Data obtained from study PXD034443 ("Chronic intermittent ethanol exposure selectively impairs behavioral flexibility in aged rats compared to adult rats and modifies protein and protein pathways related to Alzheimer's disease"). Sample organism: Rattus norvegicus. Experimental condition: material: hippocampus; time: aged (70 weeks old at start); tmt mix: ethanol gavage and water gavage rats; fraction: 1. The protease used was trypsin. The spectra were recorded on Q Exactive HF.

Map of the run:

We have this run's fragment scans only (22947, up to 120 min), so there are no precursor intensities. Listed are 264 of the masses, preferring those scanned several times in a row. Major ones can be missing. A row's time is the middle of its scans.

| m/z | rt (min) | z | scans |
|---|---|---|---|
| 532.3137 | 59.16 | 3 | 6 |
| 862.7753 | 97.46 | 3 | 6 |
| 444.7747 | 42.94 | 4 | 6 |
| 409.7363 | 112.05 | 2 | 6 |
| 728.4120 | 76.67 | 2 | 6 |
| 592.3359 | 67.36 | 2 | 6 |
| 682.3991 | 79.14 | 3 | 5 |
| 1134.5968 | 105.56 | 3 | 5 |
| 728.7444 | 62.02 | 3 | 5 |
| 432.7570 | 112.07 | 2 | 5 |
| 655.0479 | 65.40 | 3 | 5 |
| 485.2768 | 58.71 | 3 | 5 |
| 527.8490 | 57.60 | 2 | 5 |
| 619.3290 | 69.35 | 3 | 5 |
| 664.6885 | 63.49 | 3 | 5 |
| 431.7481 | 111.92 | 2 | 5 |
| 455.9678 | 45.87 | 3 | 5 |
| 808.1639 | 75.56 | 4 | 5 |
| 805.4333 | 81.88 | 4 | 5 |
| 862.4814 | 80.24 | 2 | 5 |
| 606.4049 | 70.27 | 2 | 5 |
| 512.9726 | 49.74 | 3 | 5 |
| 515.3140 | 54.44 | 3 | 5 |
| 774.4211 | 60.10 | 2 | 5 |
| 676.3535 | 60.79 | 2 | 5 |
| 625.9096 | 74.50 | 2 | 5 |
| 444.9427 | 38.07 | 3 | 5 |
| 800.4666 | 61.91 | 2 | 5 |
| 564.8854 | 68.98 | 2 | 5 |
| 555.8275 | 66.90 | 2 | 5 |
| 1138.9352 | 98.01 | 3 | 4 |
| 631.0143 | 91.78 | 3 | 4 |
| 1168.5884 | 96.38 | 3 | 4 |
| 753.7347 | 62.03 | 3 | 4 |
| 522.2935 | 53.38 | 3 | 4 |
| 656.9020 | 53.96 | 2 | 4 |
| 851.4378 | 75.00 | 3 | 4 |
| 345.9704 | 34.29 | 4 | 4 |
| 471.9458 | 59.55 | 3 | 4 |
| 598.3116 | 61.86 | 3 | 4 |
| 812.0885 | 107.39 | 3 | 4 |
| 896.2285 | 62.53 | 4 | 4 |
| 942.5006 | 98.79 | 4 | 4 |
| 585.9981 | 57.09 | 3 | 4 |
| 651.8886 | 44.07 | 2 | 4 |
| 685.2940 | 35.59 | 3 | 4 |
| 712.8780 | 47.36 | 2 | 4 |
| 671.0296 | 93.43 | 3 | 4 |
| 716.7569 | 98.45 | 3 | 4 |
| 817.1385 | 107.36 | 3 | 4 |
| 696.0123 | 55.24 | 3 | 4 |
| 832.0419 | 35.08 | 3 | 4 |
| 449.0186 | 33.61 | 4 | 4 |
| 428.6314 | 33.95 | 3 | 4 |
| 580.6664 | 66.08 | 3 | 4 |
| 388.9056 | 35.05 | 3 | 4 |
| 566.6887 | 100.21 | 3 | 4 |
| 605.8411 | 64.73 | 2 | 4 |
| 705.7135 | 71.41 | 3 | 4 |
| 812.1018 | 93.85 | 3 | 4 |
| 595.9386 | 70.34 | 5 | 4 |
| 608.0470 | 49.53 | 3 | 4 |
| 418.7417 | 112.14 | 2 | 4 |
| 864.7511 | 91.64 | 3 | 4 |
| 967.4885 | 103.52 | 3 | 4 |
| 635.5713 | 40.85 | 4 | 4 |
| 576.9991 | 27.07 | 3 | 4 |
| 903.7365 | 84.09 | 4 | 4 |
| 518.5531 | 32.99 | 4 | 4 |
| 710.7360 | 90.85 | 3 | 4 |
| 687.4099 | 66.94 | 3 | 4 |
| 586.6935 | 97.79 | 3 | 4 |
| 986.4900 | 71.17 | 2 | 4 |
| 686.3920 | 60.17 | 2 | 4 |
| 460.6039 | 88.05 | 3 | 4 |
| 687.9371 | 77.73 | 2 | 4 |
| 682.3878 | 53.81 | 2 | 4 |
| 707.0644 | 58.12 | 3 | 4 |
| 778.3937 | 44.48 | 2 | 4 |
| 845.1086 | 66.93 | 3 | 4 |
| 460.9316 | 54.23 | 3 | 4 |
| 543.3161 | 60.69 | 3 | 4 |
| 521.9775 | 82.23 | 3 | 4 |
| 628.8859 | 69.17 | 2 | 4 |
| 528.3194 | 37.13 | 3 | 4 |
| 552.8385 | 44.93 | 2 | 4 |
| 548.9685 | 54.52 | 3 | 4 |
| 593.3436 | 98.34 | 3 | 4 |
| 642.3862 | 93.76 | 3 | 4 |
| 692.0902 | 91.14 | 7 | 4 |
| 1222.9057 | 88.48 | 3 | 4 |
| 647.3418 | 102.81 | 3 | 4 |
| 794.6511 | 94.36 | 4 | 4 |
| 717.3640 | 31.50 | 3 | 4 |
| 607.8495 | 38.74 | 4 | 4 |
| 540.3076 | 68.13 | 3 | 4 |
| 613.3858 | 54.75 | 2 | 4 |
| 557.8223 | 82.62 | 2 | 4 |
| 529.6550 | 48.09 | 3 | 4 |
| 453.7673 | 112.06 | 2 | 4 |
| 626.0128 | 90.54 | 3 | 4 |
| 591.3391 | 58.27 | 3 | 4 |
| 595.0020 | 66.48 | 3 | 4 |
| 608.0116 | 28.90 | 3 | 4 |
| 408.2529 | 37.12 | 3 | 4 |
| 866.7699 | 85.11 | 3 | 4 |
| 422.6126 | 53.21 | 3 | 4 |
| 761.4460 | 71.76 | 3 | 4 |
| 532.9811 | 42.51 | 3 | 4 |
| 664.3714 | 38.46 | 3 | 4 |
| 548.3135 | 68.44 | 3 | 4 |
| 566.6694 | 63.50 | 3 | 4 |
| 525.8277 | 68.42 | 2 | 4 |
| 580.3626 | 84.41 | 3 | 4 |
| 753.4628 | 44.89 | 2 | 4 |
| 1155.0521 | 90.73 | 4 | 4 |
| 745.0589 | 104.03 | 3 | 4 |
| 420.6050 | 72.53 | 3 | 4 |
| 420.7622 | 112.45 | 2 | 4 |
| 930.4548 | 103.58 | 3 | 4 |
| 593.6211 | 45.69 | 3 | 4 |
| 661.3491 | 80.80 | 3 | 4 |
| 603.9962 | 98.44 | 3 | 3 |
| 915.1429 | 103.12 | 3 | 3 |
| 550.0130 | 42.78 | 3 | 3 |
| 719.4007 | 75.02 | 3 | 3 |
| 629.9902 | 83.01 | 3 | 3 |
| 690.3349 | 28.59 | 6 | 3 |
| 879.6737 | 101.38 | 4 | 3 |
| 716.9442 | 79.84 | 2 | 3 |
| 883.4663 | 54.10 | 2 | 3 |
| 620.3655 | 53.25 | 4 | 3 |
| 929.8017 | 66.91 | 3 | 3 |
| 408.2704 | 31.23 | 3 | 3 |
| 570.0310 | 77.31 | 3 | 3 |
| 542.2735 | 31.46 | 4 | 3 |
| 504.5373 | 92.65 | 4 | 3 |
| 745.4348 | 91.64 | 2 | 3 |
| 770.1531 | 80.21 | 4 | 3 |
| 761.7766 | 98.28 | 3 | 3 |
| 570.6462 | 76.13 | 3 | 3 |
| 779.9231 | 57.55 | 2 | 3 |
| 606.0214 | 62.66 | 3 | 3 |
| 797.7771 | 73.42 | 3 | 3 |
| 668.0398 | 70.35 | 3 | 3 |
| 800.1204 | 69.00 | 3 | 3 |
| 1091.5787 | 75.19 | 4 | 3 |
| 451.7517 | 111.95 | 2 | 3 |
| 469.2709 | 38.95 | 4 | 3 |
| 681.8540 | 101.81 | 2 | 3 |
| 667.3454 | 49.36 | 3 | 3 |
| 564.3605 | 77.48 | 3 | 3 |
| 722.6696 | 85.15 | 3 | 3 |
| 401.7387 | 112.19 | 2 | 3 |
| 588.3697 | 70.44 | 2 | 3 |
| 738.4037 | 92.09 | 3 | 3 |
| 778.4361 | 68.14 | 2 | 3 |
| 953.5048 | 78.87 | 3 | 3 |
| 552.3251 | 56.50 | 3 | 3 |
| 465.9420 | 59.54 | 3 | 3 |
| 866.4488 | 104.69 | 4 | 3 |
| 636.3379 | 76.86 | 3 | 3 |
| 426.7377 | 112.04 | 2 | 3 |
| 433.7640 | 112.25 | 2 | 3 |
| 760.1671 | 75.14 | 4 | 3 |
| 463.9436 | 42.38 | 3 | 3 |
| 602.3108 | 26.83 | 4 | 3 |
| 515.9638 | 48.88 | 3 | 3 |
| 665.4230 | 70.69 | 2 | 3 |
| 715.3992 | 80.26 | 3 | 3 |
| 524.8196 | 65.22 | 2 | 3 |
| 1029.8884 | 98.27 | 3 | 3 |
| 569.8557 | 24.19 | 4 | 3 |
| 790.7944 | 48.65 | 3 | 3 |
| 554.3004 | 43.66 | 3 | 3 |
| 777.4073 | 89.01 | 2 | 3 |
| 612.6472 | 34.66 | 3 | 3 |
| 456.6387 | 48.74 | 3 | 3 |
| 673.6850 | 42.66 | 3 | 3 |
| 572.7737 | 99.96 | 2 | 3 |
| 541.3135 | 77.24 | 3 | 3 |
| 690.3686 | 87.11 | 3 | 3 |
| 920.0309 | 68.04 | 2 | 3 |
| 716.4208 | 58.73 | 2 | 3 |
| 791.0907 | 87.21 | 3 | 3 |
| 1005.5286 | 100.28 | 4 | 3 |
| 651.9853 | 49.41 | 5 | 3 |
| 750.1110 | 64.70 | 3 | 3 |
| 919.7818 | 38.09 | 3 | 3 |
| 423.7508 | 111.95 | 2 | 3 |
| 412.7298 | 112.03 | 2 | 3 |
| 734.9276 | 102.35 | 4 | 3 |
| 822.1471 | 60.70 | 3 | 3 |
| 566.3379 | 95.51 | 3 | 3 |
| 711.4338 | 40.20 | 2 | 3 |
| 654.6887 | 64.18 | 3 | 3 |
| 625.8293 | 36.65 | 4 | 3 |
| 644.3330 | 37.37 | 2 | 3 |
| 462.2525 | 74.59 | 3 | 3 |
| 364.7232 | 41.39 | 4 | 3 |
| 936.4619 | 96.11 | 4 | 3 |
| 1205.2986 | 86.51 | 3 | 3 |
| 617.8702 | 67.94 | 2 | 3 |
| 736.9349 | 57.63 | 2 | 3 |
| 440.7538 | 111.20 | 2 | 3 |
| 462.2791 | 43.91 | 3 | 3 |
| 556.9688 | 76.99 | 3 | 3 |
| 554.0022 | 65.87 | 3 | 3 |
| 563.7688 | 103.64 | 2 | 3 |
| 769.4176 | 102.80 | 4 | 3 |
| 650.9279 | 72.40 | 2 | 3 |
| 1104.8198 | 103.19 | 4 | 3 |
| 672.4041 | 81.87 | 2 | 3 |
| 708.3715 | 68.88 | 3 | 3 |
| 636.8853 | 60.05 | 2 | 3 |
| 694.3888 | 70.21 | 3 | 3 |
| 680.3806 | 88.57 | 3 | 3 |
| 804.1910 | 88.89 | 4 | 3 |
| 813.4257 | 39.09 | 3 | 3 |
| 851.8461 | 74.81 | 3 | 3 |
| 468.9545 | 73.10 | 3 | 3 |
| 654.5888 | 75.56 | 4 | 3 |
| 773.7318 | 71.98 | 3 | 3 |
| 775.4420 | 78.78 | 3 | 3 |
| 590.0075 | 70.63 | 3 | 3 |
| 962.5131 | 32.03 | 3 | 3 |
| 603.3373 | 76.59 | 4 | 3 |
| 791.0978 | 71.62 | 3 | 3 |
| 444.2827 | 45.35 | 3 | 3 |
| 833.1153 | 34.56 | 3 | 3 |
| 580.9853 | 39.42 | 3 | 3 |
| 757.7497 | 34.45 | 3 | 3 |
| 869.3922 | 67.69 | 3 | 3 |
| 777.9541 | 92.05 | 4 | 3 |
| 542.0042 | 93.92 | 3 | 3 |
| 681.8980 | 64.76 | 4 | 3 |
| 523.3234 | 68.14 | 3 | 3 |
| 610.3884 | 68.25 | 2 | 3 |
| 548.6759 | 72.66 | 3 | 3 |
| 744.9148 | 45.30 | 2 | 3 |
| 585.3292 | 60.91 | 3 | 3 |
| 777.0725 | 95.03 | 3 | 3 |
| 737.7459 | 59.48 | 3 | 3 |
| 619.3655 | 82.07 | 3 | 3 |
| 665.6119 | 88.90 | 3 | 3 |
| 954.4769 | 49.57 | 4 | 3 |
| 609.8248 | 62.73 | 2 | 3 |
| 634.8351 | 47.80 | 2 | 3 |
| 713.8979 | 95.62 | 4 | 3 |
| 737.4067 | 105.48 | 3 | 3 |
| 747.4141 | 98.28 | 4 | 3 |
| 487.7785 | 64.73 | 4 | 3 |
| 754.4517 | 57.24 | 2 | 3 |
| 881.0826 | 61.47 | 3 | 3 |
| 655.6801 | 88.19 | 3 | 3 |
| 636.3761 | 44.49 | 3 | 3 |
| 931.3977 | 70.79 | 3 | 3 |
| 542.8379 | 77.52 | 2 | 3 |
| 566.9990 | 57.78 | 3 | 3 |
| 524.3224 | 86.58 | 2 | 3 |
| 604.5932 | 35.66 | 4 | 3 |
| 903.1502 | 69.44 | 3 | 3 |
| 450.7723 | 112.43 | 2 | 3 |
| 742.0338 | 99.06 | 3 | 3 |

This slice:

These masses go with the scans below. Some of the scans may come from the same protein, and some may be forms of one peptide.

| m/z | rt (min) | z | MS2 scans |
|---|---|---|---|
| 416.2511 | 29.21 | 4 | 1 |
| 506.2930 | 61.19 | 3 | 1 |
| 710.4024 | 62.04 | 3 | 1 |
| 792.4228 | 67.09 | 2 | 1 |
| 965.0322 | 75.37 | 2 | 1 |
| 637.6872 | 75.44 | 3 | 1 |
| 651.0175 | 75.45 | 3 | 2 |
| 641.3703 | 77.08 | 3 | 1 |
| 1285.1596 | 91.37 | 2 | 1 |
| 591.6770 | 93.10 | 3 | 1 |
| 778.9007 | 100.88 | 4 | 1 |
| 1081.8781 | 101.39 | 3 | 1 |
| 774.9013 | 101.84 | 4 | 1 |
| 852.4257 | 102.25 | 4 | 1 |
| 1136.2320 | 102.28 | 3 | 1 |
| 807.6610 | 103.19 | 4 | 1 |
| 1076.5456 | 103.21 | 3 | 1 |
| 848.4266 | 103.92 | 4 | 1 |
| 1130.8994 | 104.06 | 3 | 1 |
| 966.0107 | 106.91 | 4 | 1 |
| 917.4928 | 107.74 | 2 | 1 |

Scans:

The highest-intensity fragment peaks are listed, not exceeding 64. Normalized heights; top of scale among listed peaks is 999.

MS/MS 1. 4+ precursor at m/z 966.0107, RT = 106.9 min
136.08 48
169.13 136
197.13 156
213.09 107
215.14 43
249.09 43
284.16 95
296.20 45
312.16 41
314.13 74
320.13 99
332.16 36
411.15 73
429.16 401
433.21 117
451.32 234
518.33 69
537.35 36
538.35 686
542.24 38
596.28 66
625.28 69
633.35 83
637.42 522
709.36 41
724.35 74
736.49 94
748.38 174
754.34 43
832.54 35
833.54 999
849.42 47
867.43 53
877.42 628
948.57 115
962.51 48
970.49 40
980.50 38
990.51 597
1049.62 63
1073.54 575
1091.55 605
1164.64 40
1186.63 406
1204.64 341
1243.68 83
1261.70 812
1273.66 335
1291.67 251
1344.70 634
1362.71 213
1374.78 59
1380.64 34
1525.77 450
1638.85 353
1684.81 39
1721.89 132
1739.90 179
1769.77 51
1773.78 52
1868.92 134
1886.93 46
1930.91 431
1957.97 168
Proposed peptides: {"(tmtpro)-GGVDDEITLSAYITM(ox)ALLESSLPDTDPVVSK(tmtpro)": "99%"}
Protein: Alpha-1-inhibitor 3 (A1i3, P14046) (or a close relative)
Annotation:
mz,ion
136.08,imm Y
169.13,int(PV-CO)
197.13,int(PV)
213.09,int(PD)
215.14,int(IT)
249.09,int(TM(ox))
296.20,int(PVV)
312.16,int(DPV)
314.13,int(PDT)
320.13,int(TM(ox)A)
332.16,int(M(ox)AL)
429.16,int(PDTD)
433.21,int(ITM(ox)A)
451.32,y1
518.33,b3
538.35,y2
625.28,int(PDTDPV)
633.35,b4
637.42,y3
736.49,y4
748.38,b5
833.54,y5
877.42,b6
948.57,y6
962.51,a7
990.51,b7
1049.62,y7
1073.54,b8-H2O
1091.55,b8
1164.64,y8
1186.63,b9-H2O
1204.64,b9
1243.68,y9-H2O
1261.70,y9
1273.66,b10-H2O
1291.67,b10
1344.70,b11-H2O
1362.71,b11
1374.78,y10
1525.77,b12
1638.85,b13
1721.89,y29++
1739.90,b14
1868.92,b15-H2O
1886.93,b15
1957.97,b16

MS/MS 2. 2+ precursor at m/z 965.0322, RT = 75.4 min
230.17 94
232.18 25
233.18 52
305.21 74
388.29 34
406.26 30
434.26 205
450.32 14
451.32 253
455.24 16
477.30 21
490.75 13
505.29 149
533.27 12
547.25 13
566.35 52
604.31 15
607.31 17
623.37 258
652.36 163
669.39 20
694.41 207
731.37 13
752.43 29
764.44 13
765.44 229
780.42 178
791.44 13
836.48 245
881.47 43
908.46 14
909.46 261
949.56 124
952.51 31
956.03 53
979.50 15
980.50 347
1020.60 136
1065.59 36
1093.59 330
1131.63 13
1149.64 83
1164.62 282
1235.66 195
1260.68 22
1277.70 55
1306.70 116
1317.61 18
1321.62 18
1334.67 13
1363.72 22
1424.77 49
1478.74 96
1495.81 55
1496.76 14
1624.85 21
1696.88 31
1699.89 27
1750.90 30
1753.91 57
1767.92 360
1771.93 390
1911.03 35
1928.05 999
Proposed peptides: {"(tmtpro)-EAFQEALAAAGDK(tmtpro)": "99%"}
Protein: Thioredoxin (Txn, P11232)
Annotation:
mz,ion
305.21,cleaved tag
406.26,a1
434.26,b1
451.32,y1
477.30,a2
505.29,b2
566.35,y2
623.37,y3
652.36,b3
694.41,y4
752.43,a4
765.44,y5
780.42,b4
836.48,y6
881.47,a5
909.46,b5
949.56,y7
952.51,a6
956.03,p-H2O++
980.50,b6
1020.60,y8
1065.59,a7
1093.59,b7
1131.63,y9-H2O
1149.64,y9
1164.62,b8
1235.66,b9
1260.68,y10-NH3
1277.70,y10
1306.70,b10
1363.72,b11
1424.77,y11
1478.74,b12
1495.81,y12

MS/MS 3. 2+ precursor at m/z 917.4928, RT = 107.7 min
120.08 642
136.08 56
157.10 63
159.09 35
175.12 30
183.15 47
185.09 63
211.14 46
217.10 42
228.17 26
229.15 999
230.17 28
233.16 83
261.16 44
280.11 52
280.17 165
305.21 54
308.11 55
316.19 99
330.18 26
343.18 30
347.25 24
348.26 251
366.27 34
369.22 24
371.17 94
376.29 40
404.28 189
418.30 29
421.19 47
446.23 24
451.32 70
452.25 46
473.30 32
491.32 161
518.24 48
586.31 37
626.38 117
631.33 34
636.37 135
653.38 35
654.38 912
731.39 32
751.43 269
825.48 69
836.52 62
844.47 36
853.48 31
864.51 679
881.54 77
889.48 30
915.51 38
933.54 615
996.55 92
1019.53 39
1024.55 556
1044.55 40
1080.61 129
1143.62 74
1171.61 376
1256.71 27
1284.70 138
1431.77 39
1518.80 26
Proposed peptides: {"(tmtpro)-VSYPLC(cam)FIFSSPL": "99%"}
Protein: Glia maturation factor beta (Gmfb, Q63228)
Annotation:
mz,ion
120.08,imm F
136.08,imm Y
157.10,int(SP-CO)
185.09,int(SP)
211.14,y2-H2O
229.15,y2
233.16,int(FI-CO)
261.16,int(FI)
280.11,int(C(cam)F-CO)
305.21,cleaved tag
308.11,int(C(cam)F)
316.19,y3
371.17,int(PLC(cam))
376.29,a1
404.28,b1
421.19,int(LC(cam)F)
473.30,b2-H2O
491.32,b2
518.24,int(PLC(cam)F)
626.38,a3
631.33,int(PLC(cam)FI)
636.37,b3-H2O
654.38,b3
751.43,b4
836.52,a5
864.51,b5
996.55,a6
1024.55,b6
1143.62,a7
1171.61,b7
1256.71,a8
1284.70,b8
1431.77,b9
1518.80,b10

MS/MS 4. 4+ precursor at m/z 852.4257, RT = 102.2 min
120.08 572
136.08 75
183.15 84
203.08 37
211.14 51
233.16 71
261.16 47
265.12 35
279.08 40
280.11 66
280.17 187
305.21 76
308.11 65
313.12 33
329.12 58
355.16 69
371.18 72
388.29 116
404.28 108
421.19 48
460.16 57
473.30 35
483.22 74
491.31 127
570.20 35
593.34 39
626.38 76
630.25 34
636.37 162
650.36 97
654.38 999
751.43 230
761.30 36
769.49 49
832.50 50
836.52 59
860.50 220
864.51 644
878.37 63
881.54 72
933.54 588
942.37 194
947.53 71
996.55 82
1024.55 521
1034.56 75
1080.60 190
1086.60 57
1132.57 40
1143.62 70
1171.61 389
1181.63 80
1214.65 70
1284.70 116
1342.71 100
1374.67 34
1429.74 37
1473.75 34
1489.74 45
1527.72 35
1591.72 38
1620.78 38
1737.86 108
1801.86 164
Against scan 3, this peptide measures about 1572.70 Da heavier. The peaks in common include scan 3's b1, b2, b3, b4, b5, b6, b7 and b8. Shifted by that mass: scan 3's y2 to 1801.86 (y12 here).
Proposed peptides: {"(tmtpro)-VSYPLC(cam)FIFSSPLGC(cam)K(tmtpro)PEQQMM(ox)Y": "65%", "(tmtpro)-VSYPLC(cam)FIFSSPLGC(cam)K(tmtpro)PEQQM(ox)MY": "30%"}
Protein: Glia maturation factor beta (Gmfb, Q63228)
Annotation for the leading candidate:
mz,ion
120.08,imm F
136.08,imm Y
183.15,int(PL-CO)
211.14,int(PL)
233.16,int(FI-CO)
261.16,int(FI)
265.12,y2-CH4SO
279.08,int(MM(ox))
280.11,int(C(cam)F-CO)
305.21,cleaved tag
308.11,int(C(cam)F)
329.12,y2
355.16,int(PEQ)
371.18,int(PLC(cam))
404.28,b1
421.19,int(LC(cam)F)
460.16,y3
473.30,b2-H2O
483.22,int(PEQQ)
491.31,b2
570.20,y4-H2O
593.34,int(C(cam)K(tmtpro))
626.38,a3
636.37,b3-H2O
650.36,int(GC(cam)K(tmtpro))
654.38,b3
751.43,b4
761.30,int(PEQQMM(ox))
836.52,a5
860.50,int(PLGC(cam)K(tmtpro))
864.51,b5
878.37,y7-CH4SO
942.37,y7
996.55,a6
1024.55,b6
1143.62,a7
1171.61,b7
1284.70,b8
1374.67,y8
1527.72,y10-CH4SO
1591.72,y10
1737.86,y12-CH4SO
1801.86,y12

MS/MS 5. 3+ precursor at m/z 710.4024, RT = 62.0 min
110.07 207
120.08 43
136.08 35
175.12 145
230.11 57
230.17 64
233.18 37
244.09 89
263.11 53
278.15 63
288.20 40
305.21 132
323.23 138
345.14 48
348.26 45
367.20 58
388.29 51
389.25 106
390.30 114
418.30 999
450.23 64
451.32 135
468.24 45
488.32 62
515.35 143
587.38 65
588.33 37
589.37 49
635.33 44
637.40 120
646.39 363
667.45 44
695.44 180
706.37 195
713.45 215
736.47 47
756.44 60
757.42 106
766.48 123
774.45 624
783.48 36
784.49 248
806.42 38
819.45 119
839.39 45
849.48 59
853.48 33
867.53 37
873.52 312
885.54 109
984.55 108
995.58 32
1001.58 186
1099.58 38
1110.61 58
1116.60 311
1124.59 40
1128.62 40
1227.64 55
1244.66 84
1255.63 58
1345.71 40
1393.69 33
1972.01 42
Proposed peptides: {"(tmtpro)-LPPTATQDQVQGTVTIR": "99%"}
Protein: Immunoglobulin superfamily member 11 (Igsf11, Q5U2P2)
Annotation:
mz,ion
175.12,y1
230.11,int(TQ)
244.09,int(QD)
288.20,y2
305.21,cleaved tag
345.14,int(TQD)
367.20,int(PPTA)
389.25,y3
390.30,a1
418.30,b1
468.24,int(PPTAT)
488.32,y4
515.35,b2
589.37,y5
646.39,y6
695.44,b4-H2O
713.45,b4
756.44,y7-H2O
757.42,y7-NH3
766.48,b5-H2O
774.45,y7
784.49,b5
867.53,b6-H2O
873.52,y8
885.54,b6
984.55,y9-NH3
995.58,b7-H2O
1001.58,y9
1099.58,y10-NH3
1110.61,b8-H2O
1116.60,y10
1128.62,b8
1227.64,y11-NH3
1244.66,y11
1345.71,y12

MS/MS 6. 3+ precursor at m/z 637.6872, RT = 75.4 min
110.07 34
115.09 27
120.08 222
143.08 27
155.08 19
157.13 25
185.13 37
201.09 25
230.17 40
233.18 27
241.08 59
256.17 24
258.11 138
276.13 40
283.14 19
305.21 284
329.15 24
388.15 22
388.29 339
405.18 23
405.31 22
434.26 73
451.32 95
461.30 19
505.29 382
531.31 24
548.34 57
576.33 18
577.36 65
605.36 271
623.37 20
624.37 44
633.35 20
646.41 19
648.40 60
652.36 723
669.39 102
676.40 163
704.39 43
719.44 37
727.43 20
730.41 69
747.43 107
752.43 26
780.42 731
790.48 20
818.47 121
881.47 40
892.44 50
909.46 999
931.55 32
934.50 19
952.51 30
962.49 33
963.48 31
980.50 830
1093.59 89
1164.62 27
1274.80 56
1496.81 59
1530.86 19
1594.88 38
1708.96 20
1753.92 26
Relative to scan 2, this peptide measures about 18.01 Da lighter. The peaks in common include scan 2's b2, b3, b4, b5, b6, b7, b8 and y1. Moved by the same mass: scan 2's y2 to 548.34, y3 to 605.36, y4 to 676.40, y5 to 747.43, y6 to 818.47.
Proposed peptides: {"(tmtpro)-EAFQEALAAAGD(-h2o)K(tmtpro)": "90%"}
Protein: Thioredoxin (Txn, P11232)
Annotation:
mz,ion
115.09,int(AA-CO)
120.08,imm F
143.08,int(AA)
157.13,int(AL-CO)
185.13,int(AL)
201.09,int(EA)
256.17,int(ALA)
258.11,int(QE)
276.13,int(FQ)
305.21,cleaved tag
329.15,int(QEA)
405.18,int(FQE)
434.26,b1
451.32,y1
505.29,b2
531.31,y2-NH3
548.34,y2
605.36,y3
624.37,a3
652.36,b3
676.40,y4
730.41,y5-NH3
747.43,y5
752.43,a4
780.42,b4
818.47,y6
881.47,a5
892.44,b5-NH3
909.46,b5
931.55,y7
952.51,a6
962.49,b6-H2O
963.48,b6-NH3
980.50,b6
1093.59,b7
1164.62,b8

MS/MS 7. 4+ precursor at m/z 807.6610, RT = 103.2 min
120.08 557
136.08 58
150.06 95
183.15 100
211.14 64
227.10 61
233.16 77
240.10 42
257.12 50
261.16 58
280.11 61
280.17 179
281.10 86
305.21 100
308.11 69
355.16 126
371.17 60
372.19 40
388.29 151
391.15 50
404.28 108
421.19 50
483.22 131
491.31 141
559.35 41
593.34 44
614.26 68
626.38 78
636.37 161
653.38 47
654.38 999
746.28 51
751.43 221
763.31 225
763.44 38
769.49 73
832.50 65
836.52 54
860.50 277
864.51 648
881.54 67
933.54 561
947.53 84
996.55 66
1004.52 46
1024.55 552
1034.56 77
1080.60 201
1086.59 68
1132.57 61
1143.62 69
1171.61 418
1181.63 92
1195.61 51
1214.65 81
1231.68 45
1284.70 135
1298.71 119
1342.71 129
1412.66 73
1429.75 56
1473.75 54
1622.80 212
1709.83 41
Against scan 3, this peptide measures about 1393.64 Da heavier. The peaks in common include that scan's b1, b2, b3, b4, b5, b6, b7 and b8. Shifted by that mass: that scan's y2 to 1622.80 (y11 here), y3 to 1709.83 (y12 here).
Proposed peptides: {"(tmtpro)-VSYPLC(cam)FIFSSPLGC(cam)K(tmtpro)PEQQMM": "99%"}
Protein: Glia maturation factor beta (Gmfb, Q63228)
Annotation:
mz,ion
120.08,imm F
136.08,imm Y
150.06,y1
183.15,int(PL-CO)
211.14,int(PL)
227.10,int(PE)
233.16,int(FI-CO)
257.12,int(QQ)
261.16,int(FI)
280.11,int(C(cam)F-CO)
281.10,y2
305.21,cleaved tag
308.11,int(C(cam)F)
355.16,int(PEQ)
371.17,int(PLC(cam))
391.15,y3-H2O
404.28,b1
421.19,int(LC(cam)F)
483.22,int(PEQQ)
491.31,b2
593.34,int(C(cam)K(tmtpro))
614.26,int(PEQQM)
626.38,a3
636.37,b3-H2O
654.38,b3
746.28,y6-NH3
751.43,b4
763.31,y6
763.44,int(LGC(cam)K(tmtpro))
836.52,a5
860.50,int(PLGC(cam)K(tmtpro))
864.51,b5
996.55,a6
1024.55,b6
1143.62,a7
1171.61,b7
1195.61,y7
1284.70,b8
1412.66,y9
1622.80,y11
1709.83,y12

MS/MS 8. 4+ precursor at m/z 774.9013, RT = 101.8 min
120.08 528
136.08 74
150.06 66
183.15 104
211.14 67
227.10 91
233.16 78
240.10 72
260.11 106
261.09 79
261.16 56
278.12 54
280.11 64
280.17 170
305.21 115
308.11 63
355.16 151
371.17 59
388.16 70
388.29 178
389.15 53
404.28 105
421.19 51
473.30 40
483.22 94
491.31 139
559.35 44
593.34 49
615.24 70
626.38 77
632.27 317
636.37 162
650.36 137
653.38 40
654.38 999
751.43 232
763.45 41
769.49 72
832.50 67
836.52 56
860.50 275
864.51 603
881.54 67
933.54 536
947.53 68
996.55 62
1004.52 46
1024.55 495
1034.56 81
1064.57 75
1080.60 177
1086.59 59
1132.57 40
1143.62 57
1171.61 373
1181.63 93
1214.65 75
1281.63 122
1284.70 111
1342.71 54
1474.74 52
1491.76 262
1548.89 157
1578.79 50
Against scan 7, this peptide measures about 131.04 Da lighter. Recurring here: scan 7's b2, b3, b4, b5, b6, b7, b8 and y1. Moved by the same mass: scan 7's y6 to 632.27 (y5 here), y7 to 1064.57 (y6 here), y9 to 1281.63 (y8 here), y11 to 1491.76 (y10 here), y12 to 1578.79 (y11 here).
Proposed peptides: {"(tmtpro)-VSYPLC(cam)FIFSSPLGC(cam)K(tmtpro)PEQQM": "99%"}
Protein: Glia maturation factor beta (Gmfb, Q63228)
Annotation:
mz,ion
120.08,imm F
136.08,imm Y
150.06,y1
183.15,int(PL-CO)
211.14,int(PL)
227.10,int(PE)
233.16,int(FI-CO)
260.11,y2-H2O
261.09,y2-NH3
261.16,int(FI)
278.12,y2
280.11,int(C(cam)F-CO)
305.21,cleaved tag
308.11,int(C(cam)F)
355.16,int(PEQ)
371.17,int(PLC(cam))
388.16,y3-H2O
389.15,y3-NH3
404.28,b1
421.19,int(LC(cam)F)
473.30,b2-H2O
483.22,int(PEQQ)
491.31,b2
593.34,int(C(cam)K(tmtpro))
615.24,y5-NH3
626.38,a3
632.27,y5
636.37,b3-H2O
650.36,int(GC(cam)K(tmtpro))
654.38,b3
751.43,b4
763.45,int(LGC(cam)K(tmtpro))
836.52,a5
860.50,int(PLGC(cam)K(tmtpro))
864.51,b5
996.55,a6
1024.55,b6
1064.57,y6
1143.62,a7
1171.61,b7
1281.63,y8
1284.70,b8
1474.74,y10-NH3
1491.76,y10
1578.79,y11

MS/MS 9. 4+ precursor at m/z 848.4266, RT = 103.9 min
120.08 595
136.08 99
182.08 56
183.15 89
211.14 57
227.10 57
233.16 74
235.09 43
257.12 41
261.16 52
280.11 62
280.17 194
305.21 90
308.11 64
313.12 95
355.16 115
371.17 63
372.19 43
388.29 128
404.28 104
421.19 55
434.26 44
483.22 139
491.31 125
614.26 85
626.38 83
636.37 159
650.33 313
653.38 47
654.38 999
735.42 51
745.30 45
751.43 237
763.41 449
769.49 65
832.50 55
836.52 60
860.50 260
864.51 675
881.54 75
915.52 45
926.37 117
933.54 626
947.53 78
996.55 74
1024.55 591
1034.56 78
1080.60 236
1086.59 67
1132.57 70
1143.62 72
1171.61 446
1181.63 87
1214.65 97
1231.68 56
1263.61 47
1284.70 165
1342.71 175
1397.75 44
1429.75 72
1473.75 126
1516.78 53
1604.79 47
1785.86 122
Compared with scan 7, the neutral mass is about 163.06 Da heavier. Shared peaks include scan 7's b1, b2, b3, b4, b5, b6, b7 and b8. Moved by the same mass: scan 7's y1 to 313.12 (y2 here), y6 to 926.37 (y7 here), y11 to 1785.86 (y12 here).
Proposed peptides: {"(tmtpro)-VSYPLC(cam)FIFSSPLGC(cam)K(tmtpro)PEQQMMY": "99%"}
Protein: Glia maturation factor beta (Gmfb, Q63228)
Annotation:
mz,ion
120.08,imm F
136.08,imm Y
182.08,y1
183.15,int(PL-CO)
211.14,int(PL)
227.10,int(PE)
233.16,int(FI-CO)
257.12,int(QQ)
261.16,int(FI)
280.11,int(C(cam)F-CO)
305.21,cleaved tag
308.11,int(C(cam)F)
313.12,y2
355.16,int(PEQ)
371.17,int(PLC(cam))
404.28,b1
421.19,int(LC(cam)F)
483.22,int(PEQQ)
491.31,b2
614.26,int(PEQQM)
626.38,a3
636.37,b3-H2O
654.38,b3
745.30,int(PEQQMM)
751.43,b4
836.52,a5
860.50,int(PLGC(cam)K(tmtpro))
864.51,b5
926.37,y7
996.55,a6
1024.55,b6
1143.62,a7
1171.61,b7
1284.70,b8
1785.86,y12

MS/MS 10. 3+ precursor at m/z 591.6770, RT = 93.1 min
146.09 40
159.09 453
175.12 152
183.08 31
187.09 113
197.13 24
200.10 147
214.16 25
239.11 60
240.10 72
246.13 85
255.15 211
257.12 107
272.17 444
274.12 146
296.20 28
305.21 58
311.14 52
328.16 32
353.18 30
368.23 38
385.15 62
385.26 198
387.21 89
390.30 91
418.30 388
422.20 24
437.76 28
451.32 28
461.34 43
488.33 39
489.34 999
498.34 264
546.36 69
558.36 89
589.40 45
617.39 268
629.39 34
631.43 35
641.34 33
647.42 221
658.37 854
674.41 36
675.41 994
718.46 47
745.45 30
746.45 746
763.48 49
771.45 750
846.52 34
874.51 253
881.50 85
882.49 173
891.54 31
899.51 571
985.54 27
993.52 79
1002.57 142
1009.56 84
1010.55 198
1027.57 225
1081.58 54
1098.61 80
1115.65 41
Proposed peptides: {"(tmtpro)-LAWAQQLC(cam)LLPR": "99%"}
Protein: Ral GTPase-activating protein subunit beta (Ralgapb, P86410)
Annotation:
mz,ion
159.09,imm W
175.12,y1
200.10,int(AQ)
246.13,int(LC(cam)-CO)
255.15,y2-NH3
257.12,int(QQ)
272.17,y2
274.12,int(LC(cam))
305.21,cleaved tag
328.16,int(AQQ)
368.23,y3-NH3
385.26,y3
387.21,int(LC(cam)L)
390.30,a1
418.30,b1
461.34,a2
489.34,b2
498.34,y4
641.34,y5-NH3
647.42,a3
658.37,y5
675.41,b3
718.46,a4
746.45,b4
771.45,y6
846.52,a5
874.51,b5
882.49,y7-NH3
899.51,y7
985.54,b6-NH3
1002.57,b6
1010.55,y8-NH3
1027.57,y8
1081.58,y9-NH3
1098.61,y9
1115.65,b7

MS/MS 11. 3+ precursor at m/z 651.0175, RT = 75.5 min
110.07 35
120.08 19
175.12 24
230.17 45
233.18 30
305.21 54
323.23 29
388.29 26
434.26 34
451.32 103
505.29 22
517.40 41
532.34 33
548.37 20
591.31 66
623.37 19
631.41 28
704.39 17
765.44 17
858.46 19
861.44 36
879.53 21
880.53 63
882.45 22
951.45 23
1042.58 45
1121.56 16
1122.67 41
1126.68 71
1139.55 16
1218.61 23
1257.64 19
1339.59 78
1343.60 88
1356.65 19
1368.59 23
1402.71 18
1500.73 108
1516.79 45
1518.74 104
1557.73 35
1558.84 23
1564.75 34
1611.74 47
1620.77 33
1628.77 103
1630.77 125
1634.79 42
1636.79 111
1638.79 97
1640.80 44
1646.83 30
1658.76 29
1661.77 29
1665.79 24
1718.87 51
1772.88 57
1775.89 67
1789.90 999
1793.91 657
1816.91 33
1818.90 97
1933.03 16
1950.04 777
Proposed peptides: no reliable match

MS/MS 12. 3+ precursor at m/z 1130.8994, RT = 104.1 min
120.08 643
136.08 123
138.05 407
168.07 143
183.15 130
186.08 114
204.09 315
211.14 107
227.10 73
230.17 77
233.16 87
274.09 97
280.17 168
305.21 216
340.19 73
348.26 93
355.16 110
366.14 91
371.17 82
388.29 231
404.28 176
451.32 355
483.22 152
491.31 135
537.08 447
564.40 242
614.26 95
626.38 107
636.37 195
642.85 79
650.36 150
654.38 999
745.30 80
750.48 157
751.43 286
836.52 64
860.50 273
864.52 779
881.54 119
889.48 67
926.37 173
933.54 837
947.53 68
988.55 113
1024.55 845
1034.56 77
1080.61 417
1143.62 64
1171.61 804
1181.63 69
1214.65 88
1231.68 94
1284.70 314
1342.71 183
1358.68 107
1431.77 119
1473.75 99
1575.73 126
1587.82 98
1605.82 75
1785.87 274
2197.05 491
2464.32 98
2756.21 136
The same neutral mass as scan 9, in a different charge state and at about the same time. Shared peaks include scan 9's b3, b4, b5, b6, b7, b8, y7 and y12.
Proposed peptides: {"(tmtpro)-VSYPLC(cam)FIFSSPLGC(cam)K(tmtpro)PEQQMMY": "99%"}
Protein: Glia maturation factor beta (Gmfb, Q63228)
Annotation:
mz,ion
120.08,imm F
136.08,imm Y
183.15,int(PL-CO)
211.14,int(PL)
227.10,int(PE)
305.21,cleaved tag
355.16,int(PEQ)
371.17,int(PLC(cam))
404.28,b1
483.22,int(PEQQ)
491.31,b2
614.26,int(PEQQM)
626.38,a3
636.37,b3-H2O
650.36,int(GC(cam)K(tmtpro))
654.38,b3
745.30,int(PEQQMM)
751.43,b4
836.52,a5
860.50,int(PLGC(cam)K(tmtpro))
864.52,b5
926.37,y7
1024.55,b6
1143.62,a7
1171.61,b7
1284.70,b8
1358.68,y8
1431.77,b9
1575.73,y10
1587.82,b11-H2O
1605.82,b11
1785.87,y12

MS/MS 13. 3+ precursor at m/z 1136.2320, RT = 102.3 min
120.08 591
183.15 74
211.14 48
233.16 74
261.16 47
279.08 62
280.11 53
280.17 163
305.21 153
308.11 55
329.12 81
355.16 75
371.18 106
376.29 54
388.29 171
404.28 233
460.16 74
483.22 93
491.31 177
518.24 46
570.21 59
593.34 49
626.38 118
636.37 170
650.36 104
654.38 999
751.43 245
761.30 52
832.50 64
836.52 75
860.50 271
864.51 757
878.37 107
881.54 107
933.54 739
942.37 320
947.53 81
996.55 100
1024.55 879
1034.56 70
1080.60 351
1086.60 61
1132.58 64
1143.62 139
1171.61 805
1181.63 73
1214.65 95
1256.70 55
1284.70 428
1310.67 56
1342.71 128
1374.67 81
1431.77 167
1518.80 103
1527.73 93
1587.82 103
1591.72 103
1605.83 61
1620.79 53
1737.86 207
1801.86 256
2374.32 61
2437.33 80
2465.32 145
Relative to scan 9, the neutral mass is about 16.00 Da heavier. Recurring here: that scan's b1, b2, b3, b4, b5, b6, b7 and b8. Moved by the same mass: scan 9's y2 to 329.12, y7 to 942.37, y12 to 1801.86.
Proposed peptides: {"(tmtpro)-VSYPLC(cam)FIFSSPLGC(cam)K(tmtpro)PEQQMM(ox)Y": "90%", "(tmtpro)-VSYPLC(cam)FIFSSPLGC(cam)K(tmtpro)PEQQM(ox)MY": "5%"}
Protein: Glia maturation factor beta (Gmfb, Q63228)
Annotation for the leading candidate:
mz,ion
120.08,imm F
183.15,int(PL-CO)
211.14,int(PL)
233.16,int(FI-CO)
261.16,int(FI)
279.08,int(MM(ox))
280.11,int(C(cam)F-CO)
305.21,cleaved tag
308.11,int(C(cam)F)
329.12,y2
355.16,int(PEQ)
371.18,int(PLC(cam))
376.29,a1
404.28,b1
460.16,y3
483.22,int(PEQQ)
491.31,b2
518.24,int(PLC(cam)F)
570.21,y4-H2O
593.34,int(C(cam)K(tmtpro))
626.38,a3
636.37,b3-H2O
650.36,int(GC(cam)K(tmtpro))
654.38,b3
751.43,b4
761.30,int(PEQQMM(ox))
836.52,a5
860.50,int(PLGC(cam)K(tmtpro))
864.51,b5
878.37,y7-CH4SO
942.37,y7
996.55,a6
1024.55,b6
1143.62,a7
1171.61,b7
1256.70,a8
1284.70,b8
1310.67,y8-CH4SO
1374.67,y8
1431.77,b9
1518.80,b10
1527.73,y10-CH4SO
1587.82,b11-H2O
1591.72,y10
1605.83,b11
1737.86,y12-CH4SO
1801.86,y12
2437.33,a16
2465.32,b16

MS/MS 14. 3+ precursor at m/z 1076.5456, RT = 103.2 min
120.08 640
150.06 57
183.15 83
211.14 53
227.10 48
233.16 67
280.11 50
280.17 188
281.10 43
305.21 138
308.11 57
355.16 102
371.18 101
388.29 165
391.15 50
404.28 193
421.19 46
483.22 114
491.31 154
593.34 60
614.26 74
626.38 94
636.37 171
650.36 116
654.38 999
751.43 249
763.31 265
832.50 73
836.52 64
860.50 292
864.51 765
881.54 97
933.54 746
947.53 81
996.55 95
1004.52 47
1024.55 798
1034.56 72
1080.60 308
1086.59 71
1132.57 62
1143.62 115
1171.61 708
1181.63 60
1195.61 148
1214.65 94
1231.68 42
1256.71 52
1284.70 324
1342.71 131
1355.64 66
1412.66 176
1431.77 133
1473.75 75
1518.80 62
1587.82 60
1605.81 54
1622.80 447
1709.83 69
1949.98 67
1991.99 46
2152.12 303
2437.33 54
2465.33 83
The same neutral mass as scan 7, in a different charge state and at about the same time. The peaks in common include that scan's b8, y1, y2, y6, y7, y9, y11 and y12.
Proposed peptides: {"(tmtpro)-VSYPLC(cam)FIFSSPLGC(cam)K(tmtpro)PEQQMM": "99%"}
Protein: Glia maturation factor beta (Gmfb, Q63228)
Annotation:
mz,ion
120.08,imm F
150.06,y1
183.15,int(PL-CO)
211.14,int(PL)
227.10,int(PE)
280.11,int(C(cam)F-CO)
281.10,y2
305.21,cleaved tag
308.11,int(C(cam)F)
355.16,int(PEQ)
371.18,int(PLC(cam))
391.15,y3-H2O
404.28,b1
421.19,int(LC(cam)F)
483.22,int(PEQQ)
491.31,b2
593.34,int(C(cam)K(tmtpro))
614.26,int(PEQQM)
626.38,a3
636.37,b3-H2O
650.36,int(GC(cam)K(tmtpro))
654.38,b3
751.43,b4
763.31,y6
836.52,a5
860.50,int(PLGC(cam)K(tmtpro))
864.51,b5
996.55,a6
1024.55,b6
1143.62,a7
1171.61,b7
1195.61,y7
1256.71,a8
1284.70,b8
1355.64,y8
1412.66,y9
1431.77,b9
1518.80,b10
1587.82,b11-H2O
1622.80,y11
1709.83,y12
2437.33,a16
2465.33,b16

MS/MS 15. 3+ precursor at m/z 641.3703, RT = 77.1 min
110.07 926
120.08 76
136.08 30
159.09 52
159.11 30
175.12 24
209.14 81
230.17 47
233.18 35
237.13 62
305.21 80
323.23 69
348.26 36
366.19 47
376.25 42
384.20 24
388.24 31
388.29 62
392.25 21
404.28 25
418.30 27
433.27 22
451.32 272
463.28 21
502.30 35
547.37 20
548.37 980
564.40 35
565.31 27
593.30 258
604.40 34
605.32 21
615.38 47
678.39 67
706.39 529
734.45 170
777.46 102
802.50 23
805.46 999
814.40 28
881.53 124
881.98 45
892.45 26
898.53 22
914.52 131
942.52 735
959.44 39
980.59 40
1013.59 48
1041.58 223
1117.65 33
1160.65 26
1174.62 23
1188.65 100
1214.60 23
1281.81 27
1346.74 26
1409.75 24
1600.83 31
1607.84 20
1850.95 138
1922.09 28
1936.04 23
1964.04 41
Proposed peptides: {"(tmtpro)-AGC(cam)LVHVFWPK(tmtpro)": "99%"}
Protein: Mitofusin-1 (Mfn1, Q8R4Z9)
Annotation:
mz,ion
110.07,imm H
120.08,imm F
159.09,imm W
209.14,int(VH-CO)
237.13,int(VH)
305.21,cleaved tag
348.26,a1
376.25,b1
384.20,int(HVF)
433.27,b2
451.32,y1
548.37,y2
565.31,a3
593.30,b3
678.39,a4
706.39,b4
734.45,y3
777.46,a5
805.46,b5
881.53,y4
914.52,a6
942.52,b6
980.59,y5
1013.59,a7
1041.58,b7
1117.65,y6
1160.65,a8
1188.65,b8
1922.09,p

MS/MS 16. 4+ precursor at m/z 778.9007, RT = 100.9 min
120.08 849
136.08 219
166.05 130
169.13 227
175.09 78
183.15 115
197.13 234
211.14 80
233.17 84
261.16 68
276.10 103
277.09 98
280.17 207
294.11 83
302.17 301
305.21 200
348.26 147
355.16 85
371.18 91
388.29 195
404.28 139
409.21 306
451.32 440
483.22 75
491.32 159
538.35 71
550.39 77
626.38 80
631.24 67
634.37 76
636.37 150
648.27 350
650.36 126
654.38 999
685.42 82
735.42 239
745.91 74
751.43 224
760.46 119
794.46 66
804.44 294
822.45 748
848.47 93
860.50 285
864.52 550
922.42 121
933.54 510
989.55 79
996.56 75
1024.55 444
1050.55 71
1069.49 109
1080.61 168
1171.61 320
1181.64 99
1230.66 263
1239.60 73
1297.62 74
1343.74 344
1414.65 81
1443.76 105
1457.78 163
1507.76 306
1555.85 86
Against scan 8, this peptide measures about 16.00 Da heavier. Shared peaks include scan 8's b1, b2, b3, b4, b5, b6 and b7. Moved by the same mass: scan 8's y1 to 166.05, y2 to 294.11, y5 to 648.27, y8 to 1297.62, y10 to 1507.76.
Proposed peptides: {"(tmtpro)-VSYPLC(cam)FIFSSPLGC(cam)K(tmtpro)PEQQM(ox)": "99%"}
Protein: Glia maturation factor beta (Gmfb, Q63228)
Annotation:
mz,ion
120.08,imm F
136.08,imm Y
166.05,y1
183.15,int(PL-CO)
211.14,int(PL)
233.17,int(FI-CO)
261.16,int(FI)
276.10,y2-H2O
277.09,y2-NH3
294.11,y2
305.21,cleaved tag
355.16,int(PEQ)
404.28,b1
483.22,int(PEQQ)
491.32,b2
626.38,a3
631.24,y5-NH3
636.37,b3-H2O
648.27,y5
650.36,int(GC(cam)K(tmtpro))
654.38,b3
751.43,b4
860.50,int(PLGC(cam)K(tmtpro))
864.52,b5
996.56,a6
1024.55,b6
1171.61,b7
1297.62,y8
1443.76,y10-CH4SO
1507.76,y10

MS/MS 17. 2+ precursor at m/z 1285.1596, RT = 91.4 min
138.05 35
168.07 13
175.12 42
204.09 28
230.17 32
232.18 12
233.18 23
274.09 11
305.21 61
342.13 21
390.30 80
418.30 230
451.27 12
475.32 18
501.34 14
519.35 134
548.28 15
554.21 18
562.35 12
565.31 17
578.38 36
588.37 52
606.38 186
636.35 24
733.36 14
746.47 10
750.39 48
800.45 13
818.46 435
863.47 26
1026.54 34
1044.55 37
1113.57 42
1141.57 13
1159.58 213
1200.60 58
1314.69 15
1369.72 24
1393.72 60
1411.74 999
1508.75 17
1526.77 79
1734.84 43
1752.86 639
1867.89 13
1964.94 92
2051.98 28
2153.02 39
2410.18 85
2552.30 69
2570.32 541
Proposed peptides: {"(tmtpro)-LTSPDPEDPLSSYINANYIR": "99%"}
Protein: Tyrosine-protein phosphatase non-receptor type 5 (Ptpn5, P35234)
Annotation:
mz,ion
175.12,y1
305.21,cleaved tag
342.13,int(DPE)
390.30,a1
418.30,b1
451.27,y3
501.34,b2-H2O
519.35,b2
548.28,y4-NH3
554.21,int(PDPED)
565.31,y4
578.38,a3
588.37,b3-H2O
606.38,b3
636.35,y5
733.36,y6-NH3
750.39,y6
800.45,b5-H2O
818.46,b5
863.47,y7
1026.54,y8
1044.55,b7
1113.57,y9
1141.57,b8-H2O
1159.58,b8
1200.60,y10
1369.72,b10
1393.72,y12-NH3
1734.84,y15-NH3

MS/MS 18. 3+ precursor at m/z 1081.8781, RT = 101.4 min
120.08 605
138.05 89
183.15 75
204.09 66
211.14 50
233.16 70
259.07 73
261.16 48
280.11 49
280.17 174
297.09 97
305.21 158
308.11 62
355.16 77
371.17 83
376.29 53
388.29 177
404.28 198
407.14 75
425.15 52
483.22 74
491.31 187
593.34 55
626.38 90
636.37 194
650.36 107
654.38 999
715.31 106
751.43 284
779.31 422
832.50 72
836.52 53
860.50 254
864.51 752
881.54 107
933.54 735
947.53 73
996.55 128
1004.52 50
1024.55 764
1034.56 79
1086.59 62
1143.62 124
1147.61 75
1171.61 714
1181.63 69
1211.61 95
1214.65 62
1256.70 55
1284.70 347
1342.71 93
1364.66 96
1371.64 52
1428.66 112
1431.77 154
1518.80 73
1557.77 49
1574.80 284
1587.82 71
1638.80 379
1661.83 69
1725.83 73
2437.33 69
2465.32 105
Relative to scan 14, the neutral mass is about 16.00 Da heavier. Recurring here: that scan's b4, b5, b6, b7, b8, b9, b10 and b16. Shifted by that mass: that scan's y2 to 297.09, y6 to 779.31, y7 to 1211.61, y8 to 1371.64, y9 to 1428.66.
Proposed peptides: {"(tmtpro)-VSYPLC(cam)FIFSSPLGC(cam)K(tmtpro)PEQQM(ox)M": "75%", "(tmtpro)-VSYPLC(cam)FIFSSPLGC(cam)K(tmtpro)PEQQMM(ox)": "20%"}
Protein: Glia maturation factor beta (Gmfb, Q63228)
Annotation for the leading candidate:
mz,ion
120.08,imm F
183.15,int(PL-CO)
211.14,int(PL)
233.16,int(FI-CO)
261.16,int(FI)
280.11,int(C(cam)F-CO)
297.09,y2
305.21,cleaved tag
308.11,int(C(cam)F)
355.16,int(PEQ)
371.17,int(PLC(cam))
376.29,a1
404.28,b1
407.14,y3-H2O
425.15,y3
483.22,int(PEQQ)
491.31,b2
593.34,int(C(cam)K(tmtpro))
626.38,a3
636.37,b3-H2O
650.36,int(GC(cam)K(tmtpro))
654.38,b3
715.31,y6-CH4SO
751.43,b4
779.31,y6
836.52,a5
860.50,int(PLGC(cam)K(tmtpro))
864.51,b5
996.55,a6
1024.55,b6
1143.62,a7
1147.61,y7-CH4SO
1171.61,b7
1211.61,y7
1256.70,a8
1284.70,b8
1364.66,y9-CH4SO
1371.64,y8
1428.66,y9
1431.77,b9
1518.80,b10
1574.80,y11-CH4SO
1587.82,b11-H2O
1638.80,y11
1661.83,y12-CH4SO
1725.83,y12
2437.33,a16
2465.32,b16

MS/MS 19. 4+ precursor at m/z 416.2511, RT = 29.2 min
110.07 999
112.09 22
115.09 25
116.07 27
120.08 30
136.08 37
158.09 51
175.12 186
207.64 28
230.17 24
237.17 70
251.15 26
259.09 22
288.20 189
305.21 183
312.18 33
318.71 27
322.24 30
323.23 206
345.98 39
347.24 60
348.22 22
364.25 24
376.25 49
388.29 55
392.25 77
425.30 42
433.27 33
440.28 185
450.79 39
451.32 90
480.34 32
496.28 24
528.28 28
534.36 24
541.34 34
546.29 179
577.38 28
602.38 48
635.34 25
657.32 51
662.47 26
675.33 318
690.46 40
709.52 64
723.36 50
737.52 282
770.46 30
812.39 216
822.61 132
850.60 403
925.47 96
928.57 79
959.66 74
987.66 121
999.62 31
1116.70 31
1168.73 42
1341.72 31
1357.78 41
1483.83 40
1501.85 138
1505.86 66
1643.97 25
Proposed peptides: {"(tmtpro)-K(tmtpro)LHEEELR": "95%"}
Protein: Peripherin (Prph, P21807)
Annotation:
mz,ion
110.07,imm H
112.09,imm R-NH3
158.09,y1-NH3
175.12,y1
259.09,int(EE)
288.20,y2
305.21,cleaved tag
528.28,y4-H2O
546.29,y4
657.32,y5-H2O
675.33,y5
709.52,a1
737.52,b1
812.39,y6
822.61,a2
850.60,b2
925.47,y7
959.66,a3
987.66,b3
1116.70,b4

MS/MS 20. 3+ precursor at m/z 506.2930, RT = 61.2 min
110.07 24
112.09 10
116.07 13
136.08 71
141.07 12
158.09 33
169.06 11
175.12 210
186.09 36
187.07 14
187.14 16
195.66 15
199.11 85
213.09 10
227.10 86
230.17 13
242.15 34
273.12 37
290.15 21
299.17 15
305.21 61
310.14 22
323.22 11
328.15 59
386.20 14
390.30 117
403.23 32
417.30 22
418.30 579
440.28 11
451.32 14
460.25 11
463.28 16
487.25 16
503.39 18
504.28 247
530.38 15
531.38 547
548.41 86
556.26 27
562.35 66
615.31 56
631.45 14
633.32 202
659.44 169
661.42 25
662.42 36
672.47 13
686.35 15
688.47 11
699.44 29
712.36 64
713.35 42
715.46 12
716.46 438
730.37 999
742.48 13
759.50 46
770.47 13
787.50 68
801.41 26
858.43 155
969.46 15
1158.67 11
Proposed peptides: {"(tmtpro)-ILQGAPETLDR": "99%"}
Protein: Exopolyphosphatase PRUNE1 (Prune1, Q6AYG3)
Annotation:
mz,ion
112.09,imm R-NH3
158.09,y1-NH3
175.12,y1
186.09,int(QG)
199.11,int(PE-CO)
227.10,int(PE)
242.15,int(LQ)
273.12,y2-NH3
290.15,y2
299.17,int(LQG)
305.21,cleaved tag
310.14,int(PET-H2O)
328.15,int(PET)
386.20,y3-NH3
390.30,a1
403.23,y3
418.30,b1
487.25,y4-NH3
503.39,a2
504.28,y4
531.38,b2
556.26,int(PETLD)
615.31,y5-H2O
631.45,a3
633.32,y5
659.44,b3
688.47,a4
699.44,b4-NH3
712.36,y6-H2O
713.35,y6-NH3
716.46,b4
730.37,y6
759.50,a5
770.47,b5-NH3
787.50,b5
801.41,y7
858.43,y8
969.46,y9-NH3

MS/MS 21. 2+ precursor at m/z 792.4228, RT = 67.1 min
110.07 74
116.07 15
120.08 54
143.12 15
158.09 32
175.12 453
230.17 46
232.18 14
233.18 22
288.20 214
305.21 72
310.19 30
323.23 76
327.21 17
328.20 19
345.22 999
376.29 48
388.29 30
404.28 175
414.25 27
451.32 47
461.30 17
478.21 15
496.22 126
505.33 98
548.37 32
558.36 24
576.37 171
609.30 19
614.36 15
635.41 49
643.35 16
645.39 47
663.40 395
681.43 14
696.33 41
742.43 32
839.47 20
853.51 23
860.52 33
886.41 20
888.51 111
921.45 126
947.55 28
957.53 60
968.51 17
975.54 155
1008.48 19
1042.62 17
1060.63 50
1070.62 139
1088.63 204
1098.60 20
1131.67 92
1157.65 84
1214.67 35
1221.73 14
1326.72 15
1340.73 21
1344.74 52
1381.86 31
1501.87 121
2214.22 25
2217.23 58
Proposed peptides: {"(tmtpro)-VTASPQSLC(triox)GLR": "90%"}
Protein: Alpha-1-inhibitor 3 (A1i3, P14046) (or a close relative)
Annotation:
mz,ion
158.09,y1-NH3
175.12,y1
288.20,y2
305.21,cleaved tag
327.21,y3-H2O
328.20,y3-NH3
345.22,y3
376.29,a1
404.28,b1
478.21,y4-H2O
496.22,y4
505.33,b2
548.37,a3
558.36,b3-H2O
576.37,b3
609.30,y5
635.41,a4
645.39,b4-H2O
663.40,b4
696.33,y6
860.52,a6
888.51,b6
921.45,y8
947.55,a7
957.53,b7-H2O
975.54,b7
1008.48,y9
1060.63,a8
1070.62,b8-H2O
1088.63,b8

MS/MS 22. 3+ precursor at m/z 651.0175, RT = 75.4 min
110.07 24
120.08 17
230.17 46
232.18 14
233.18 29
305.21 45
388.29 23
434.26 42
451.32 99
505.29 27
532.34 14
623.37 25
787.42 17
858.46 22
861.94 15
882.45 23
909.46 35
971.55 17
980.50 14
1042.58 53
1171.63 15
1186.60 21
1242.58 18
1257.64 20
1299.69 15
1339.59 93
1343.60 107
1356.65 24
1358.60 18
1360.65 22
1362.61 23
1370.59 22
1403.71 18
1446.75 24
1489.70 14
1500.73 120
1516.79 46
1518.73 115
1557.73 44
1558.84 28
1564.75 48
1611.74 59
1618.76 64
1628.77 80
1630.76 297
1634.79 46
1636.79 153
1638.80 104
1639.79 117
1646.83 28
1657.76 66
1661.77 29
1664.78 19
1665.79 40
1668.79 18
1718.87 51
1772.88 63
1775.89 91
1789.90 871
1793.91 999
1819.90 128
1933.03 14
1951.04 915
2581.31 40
Proposed peptides: not identified

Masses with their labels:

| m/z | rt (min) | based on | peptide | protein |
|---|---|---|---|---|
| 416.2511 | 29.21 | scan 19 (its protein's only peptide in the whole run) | (tmtpro)-K(tmtpro)LHEEELR | Prph (rests on one peptide) |
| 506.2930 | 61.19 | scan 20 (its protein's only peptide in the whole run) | (tmtpro)-ILQGAPETLDR | Prune1 (rests on one peptide) |
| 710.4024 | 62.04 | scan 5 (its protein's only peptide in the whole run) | (tmtpro)-LPPTATQDQVQGTVTIR | Igsf11 (rests on one peptide) |
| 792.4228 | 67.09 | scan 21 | (tmtpro)-VTASPQSLC(triox)GLR | A1i3 (or a close relative) |
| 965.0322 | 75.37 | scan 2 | (tmtpro)-EAFQEALAAAGDK(tmtpro) | Txn |
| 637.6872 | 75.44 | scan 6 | (tmtpro)-EAFQEALAAAGD(-h2o)K(tmtpro) | Txn |
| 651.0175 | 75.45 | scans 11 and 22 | not assigned | - |
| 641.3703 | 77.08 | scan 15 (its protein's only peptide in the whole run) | (tmtpro)-AGC(cam)LVHVFWPK(tmtpro) | Mfn1 (rests on one peptide) |
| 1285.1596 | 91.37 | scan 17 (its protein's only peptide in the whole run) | (tmtpro)-LTSPDPEDPLSSYINANYIR | Ptpn5 (rests on one peptide) |
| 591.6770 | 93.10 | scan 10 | (tmtpro)-LAWAQQLC(cam)LLPR | Ralgapb |
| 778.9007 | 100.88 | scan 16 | (tmtpro)-VSYPLC(cam)FIFSSPLGC(cam)K(tmtpro)PEQQM(ox) | Gmfb |
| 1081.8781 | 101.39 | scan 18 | (tmtpro)-VSYPLC(cam)FIFSSPLGC(cam)K(tmtpro)PEQQM(ox)M (site uncertain) | Gmfb |
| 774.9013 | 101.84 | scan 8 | (tmtpro)-VSYPLC(cam)FIFSSPLGC(cam)K(tmtpro)PEQQM | Gmfb |
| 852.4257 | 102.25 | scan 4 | (tmtpro)-VSYPLC(cam)FIFSSPLGC(cam)K(tmtpro)PEQQMM(ox)Y (site uncertain) | Gmfb |
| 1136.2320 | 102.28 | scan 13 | (tmtpro)-VSYPLC(cam)FIFSSPLGC(cam)K(tmtpro)PEQQMM(ox)Y (site uncertain) | Gmfb |
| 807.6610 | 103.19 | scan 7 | (tmtpro)-VSYPLC(cam)FIFSSPLGC(cam)K(tmtpro)PEQQMM | Gmfb |
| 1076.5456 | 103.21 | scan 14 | (tmtpro)-VSYPLC(cam)FIFSSPLGC(cam)K(tmtpro)PEQQMM | Gmfb |
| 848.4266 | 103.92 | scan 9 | (tmtpro)-VSYPLC(cam)FIFSSPLGC(cam)K(tmtpro)PEQQMMY | Gmfb |
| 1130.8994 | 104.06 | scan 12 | (tmtpro)-VSYPLC(cam)FIFSSPLGC(cam)K(tmtpro)PEQQMMY | Gmfb |
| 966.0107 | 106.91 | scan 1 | (tmtpro)-GGVDDEITLSAYITM(ox)ALLESSLPDTDPVVSK(tmtpro) | A1i3 (or a close relative) |
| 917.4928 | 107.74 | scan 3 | (tmtpro)-VSYPLC(cam)FIFSSPL | Gmfb |

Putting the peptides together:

- Scans 1 and 21: 2 peptides of Alpha-1-inhibitor 3 (A1i3, P14046). These scans cover residues 587-598 and 1096-1126 of its 1477 residues. Each could also come from a close relative.
- Scans 3, 4, 7, 8, 9, 12, 13, 14, 16 and 18: 4 peptides of Glia maturation factor beta (Gmfb, Q63228). These scans cover residues 82-104 of its 142 residues.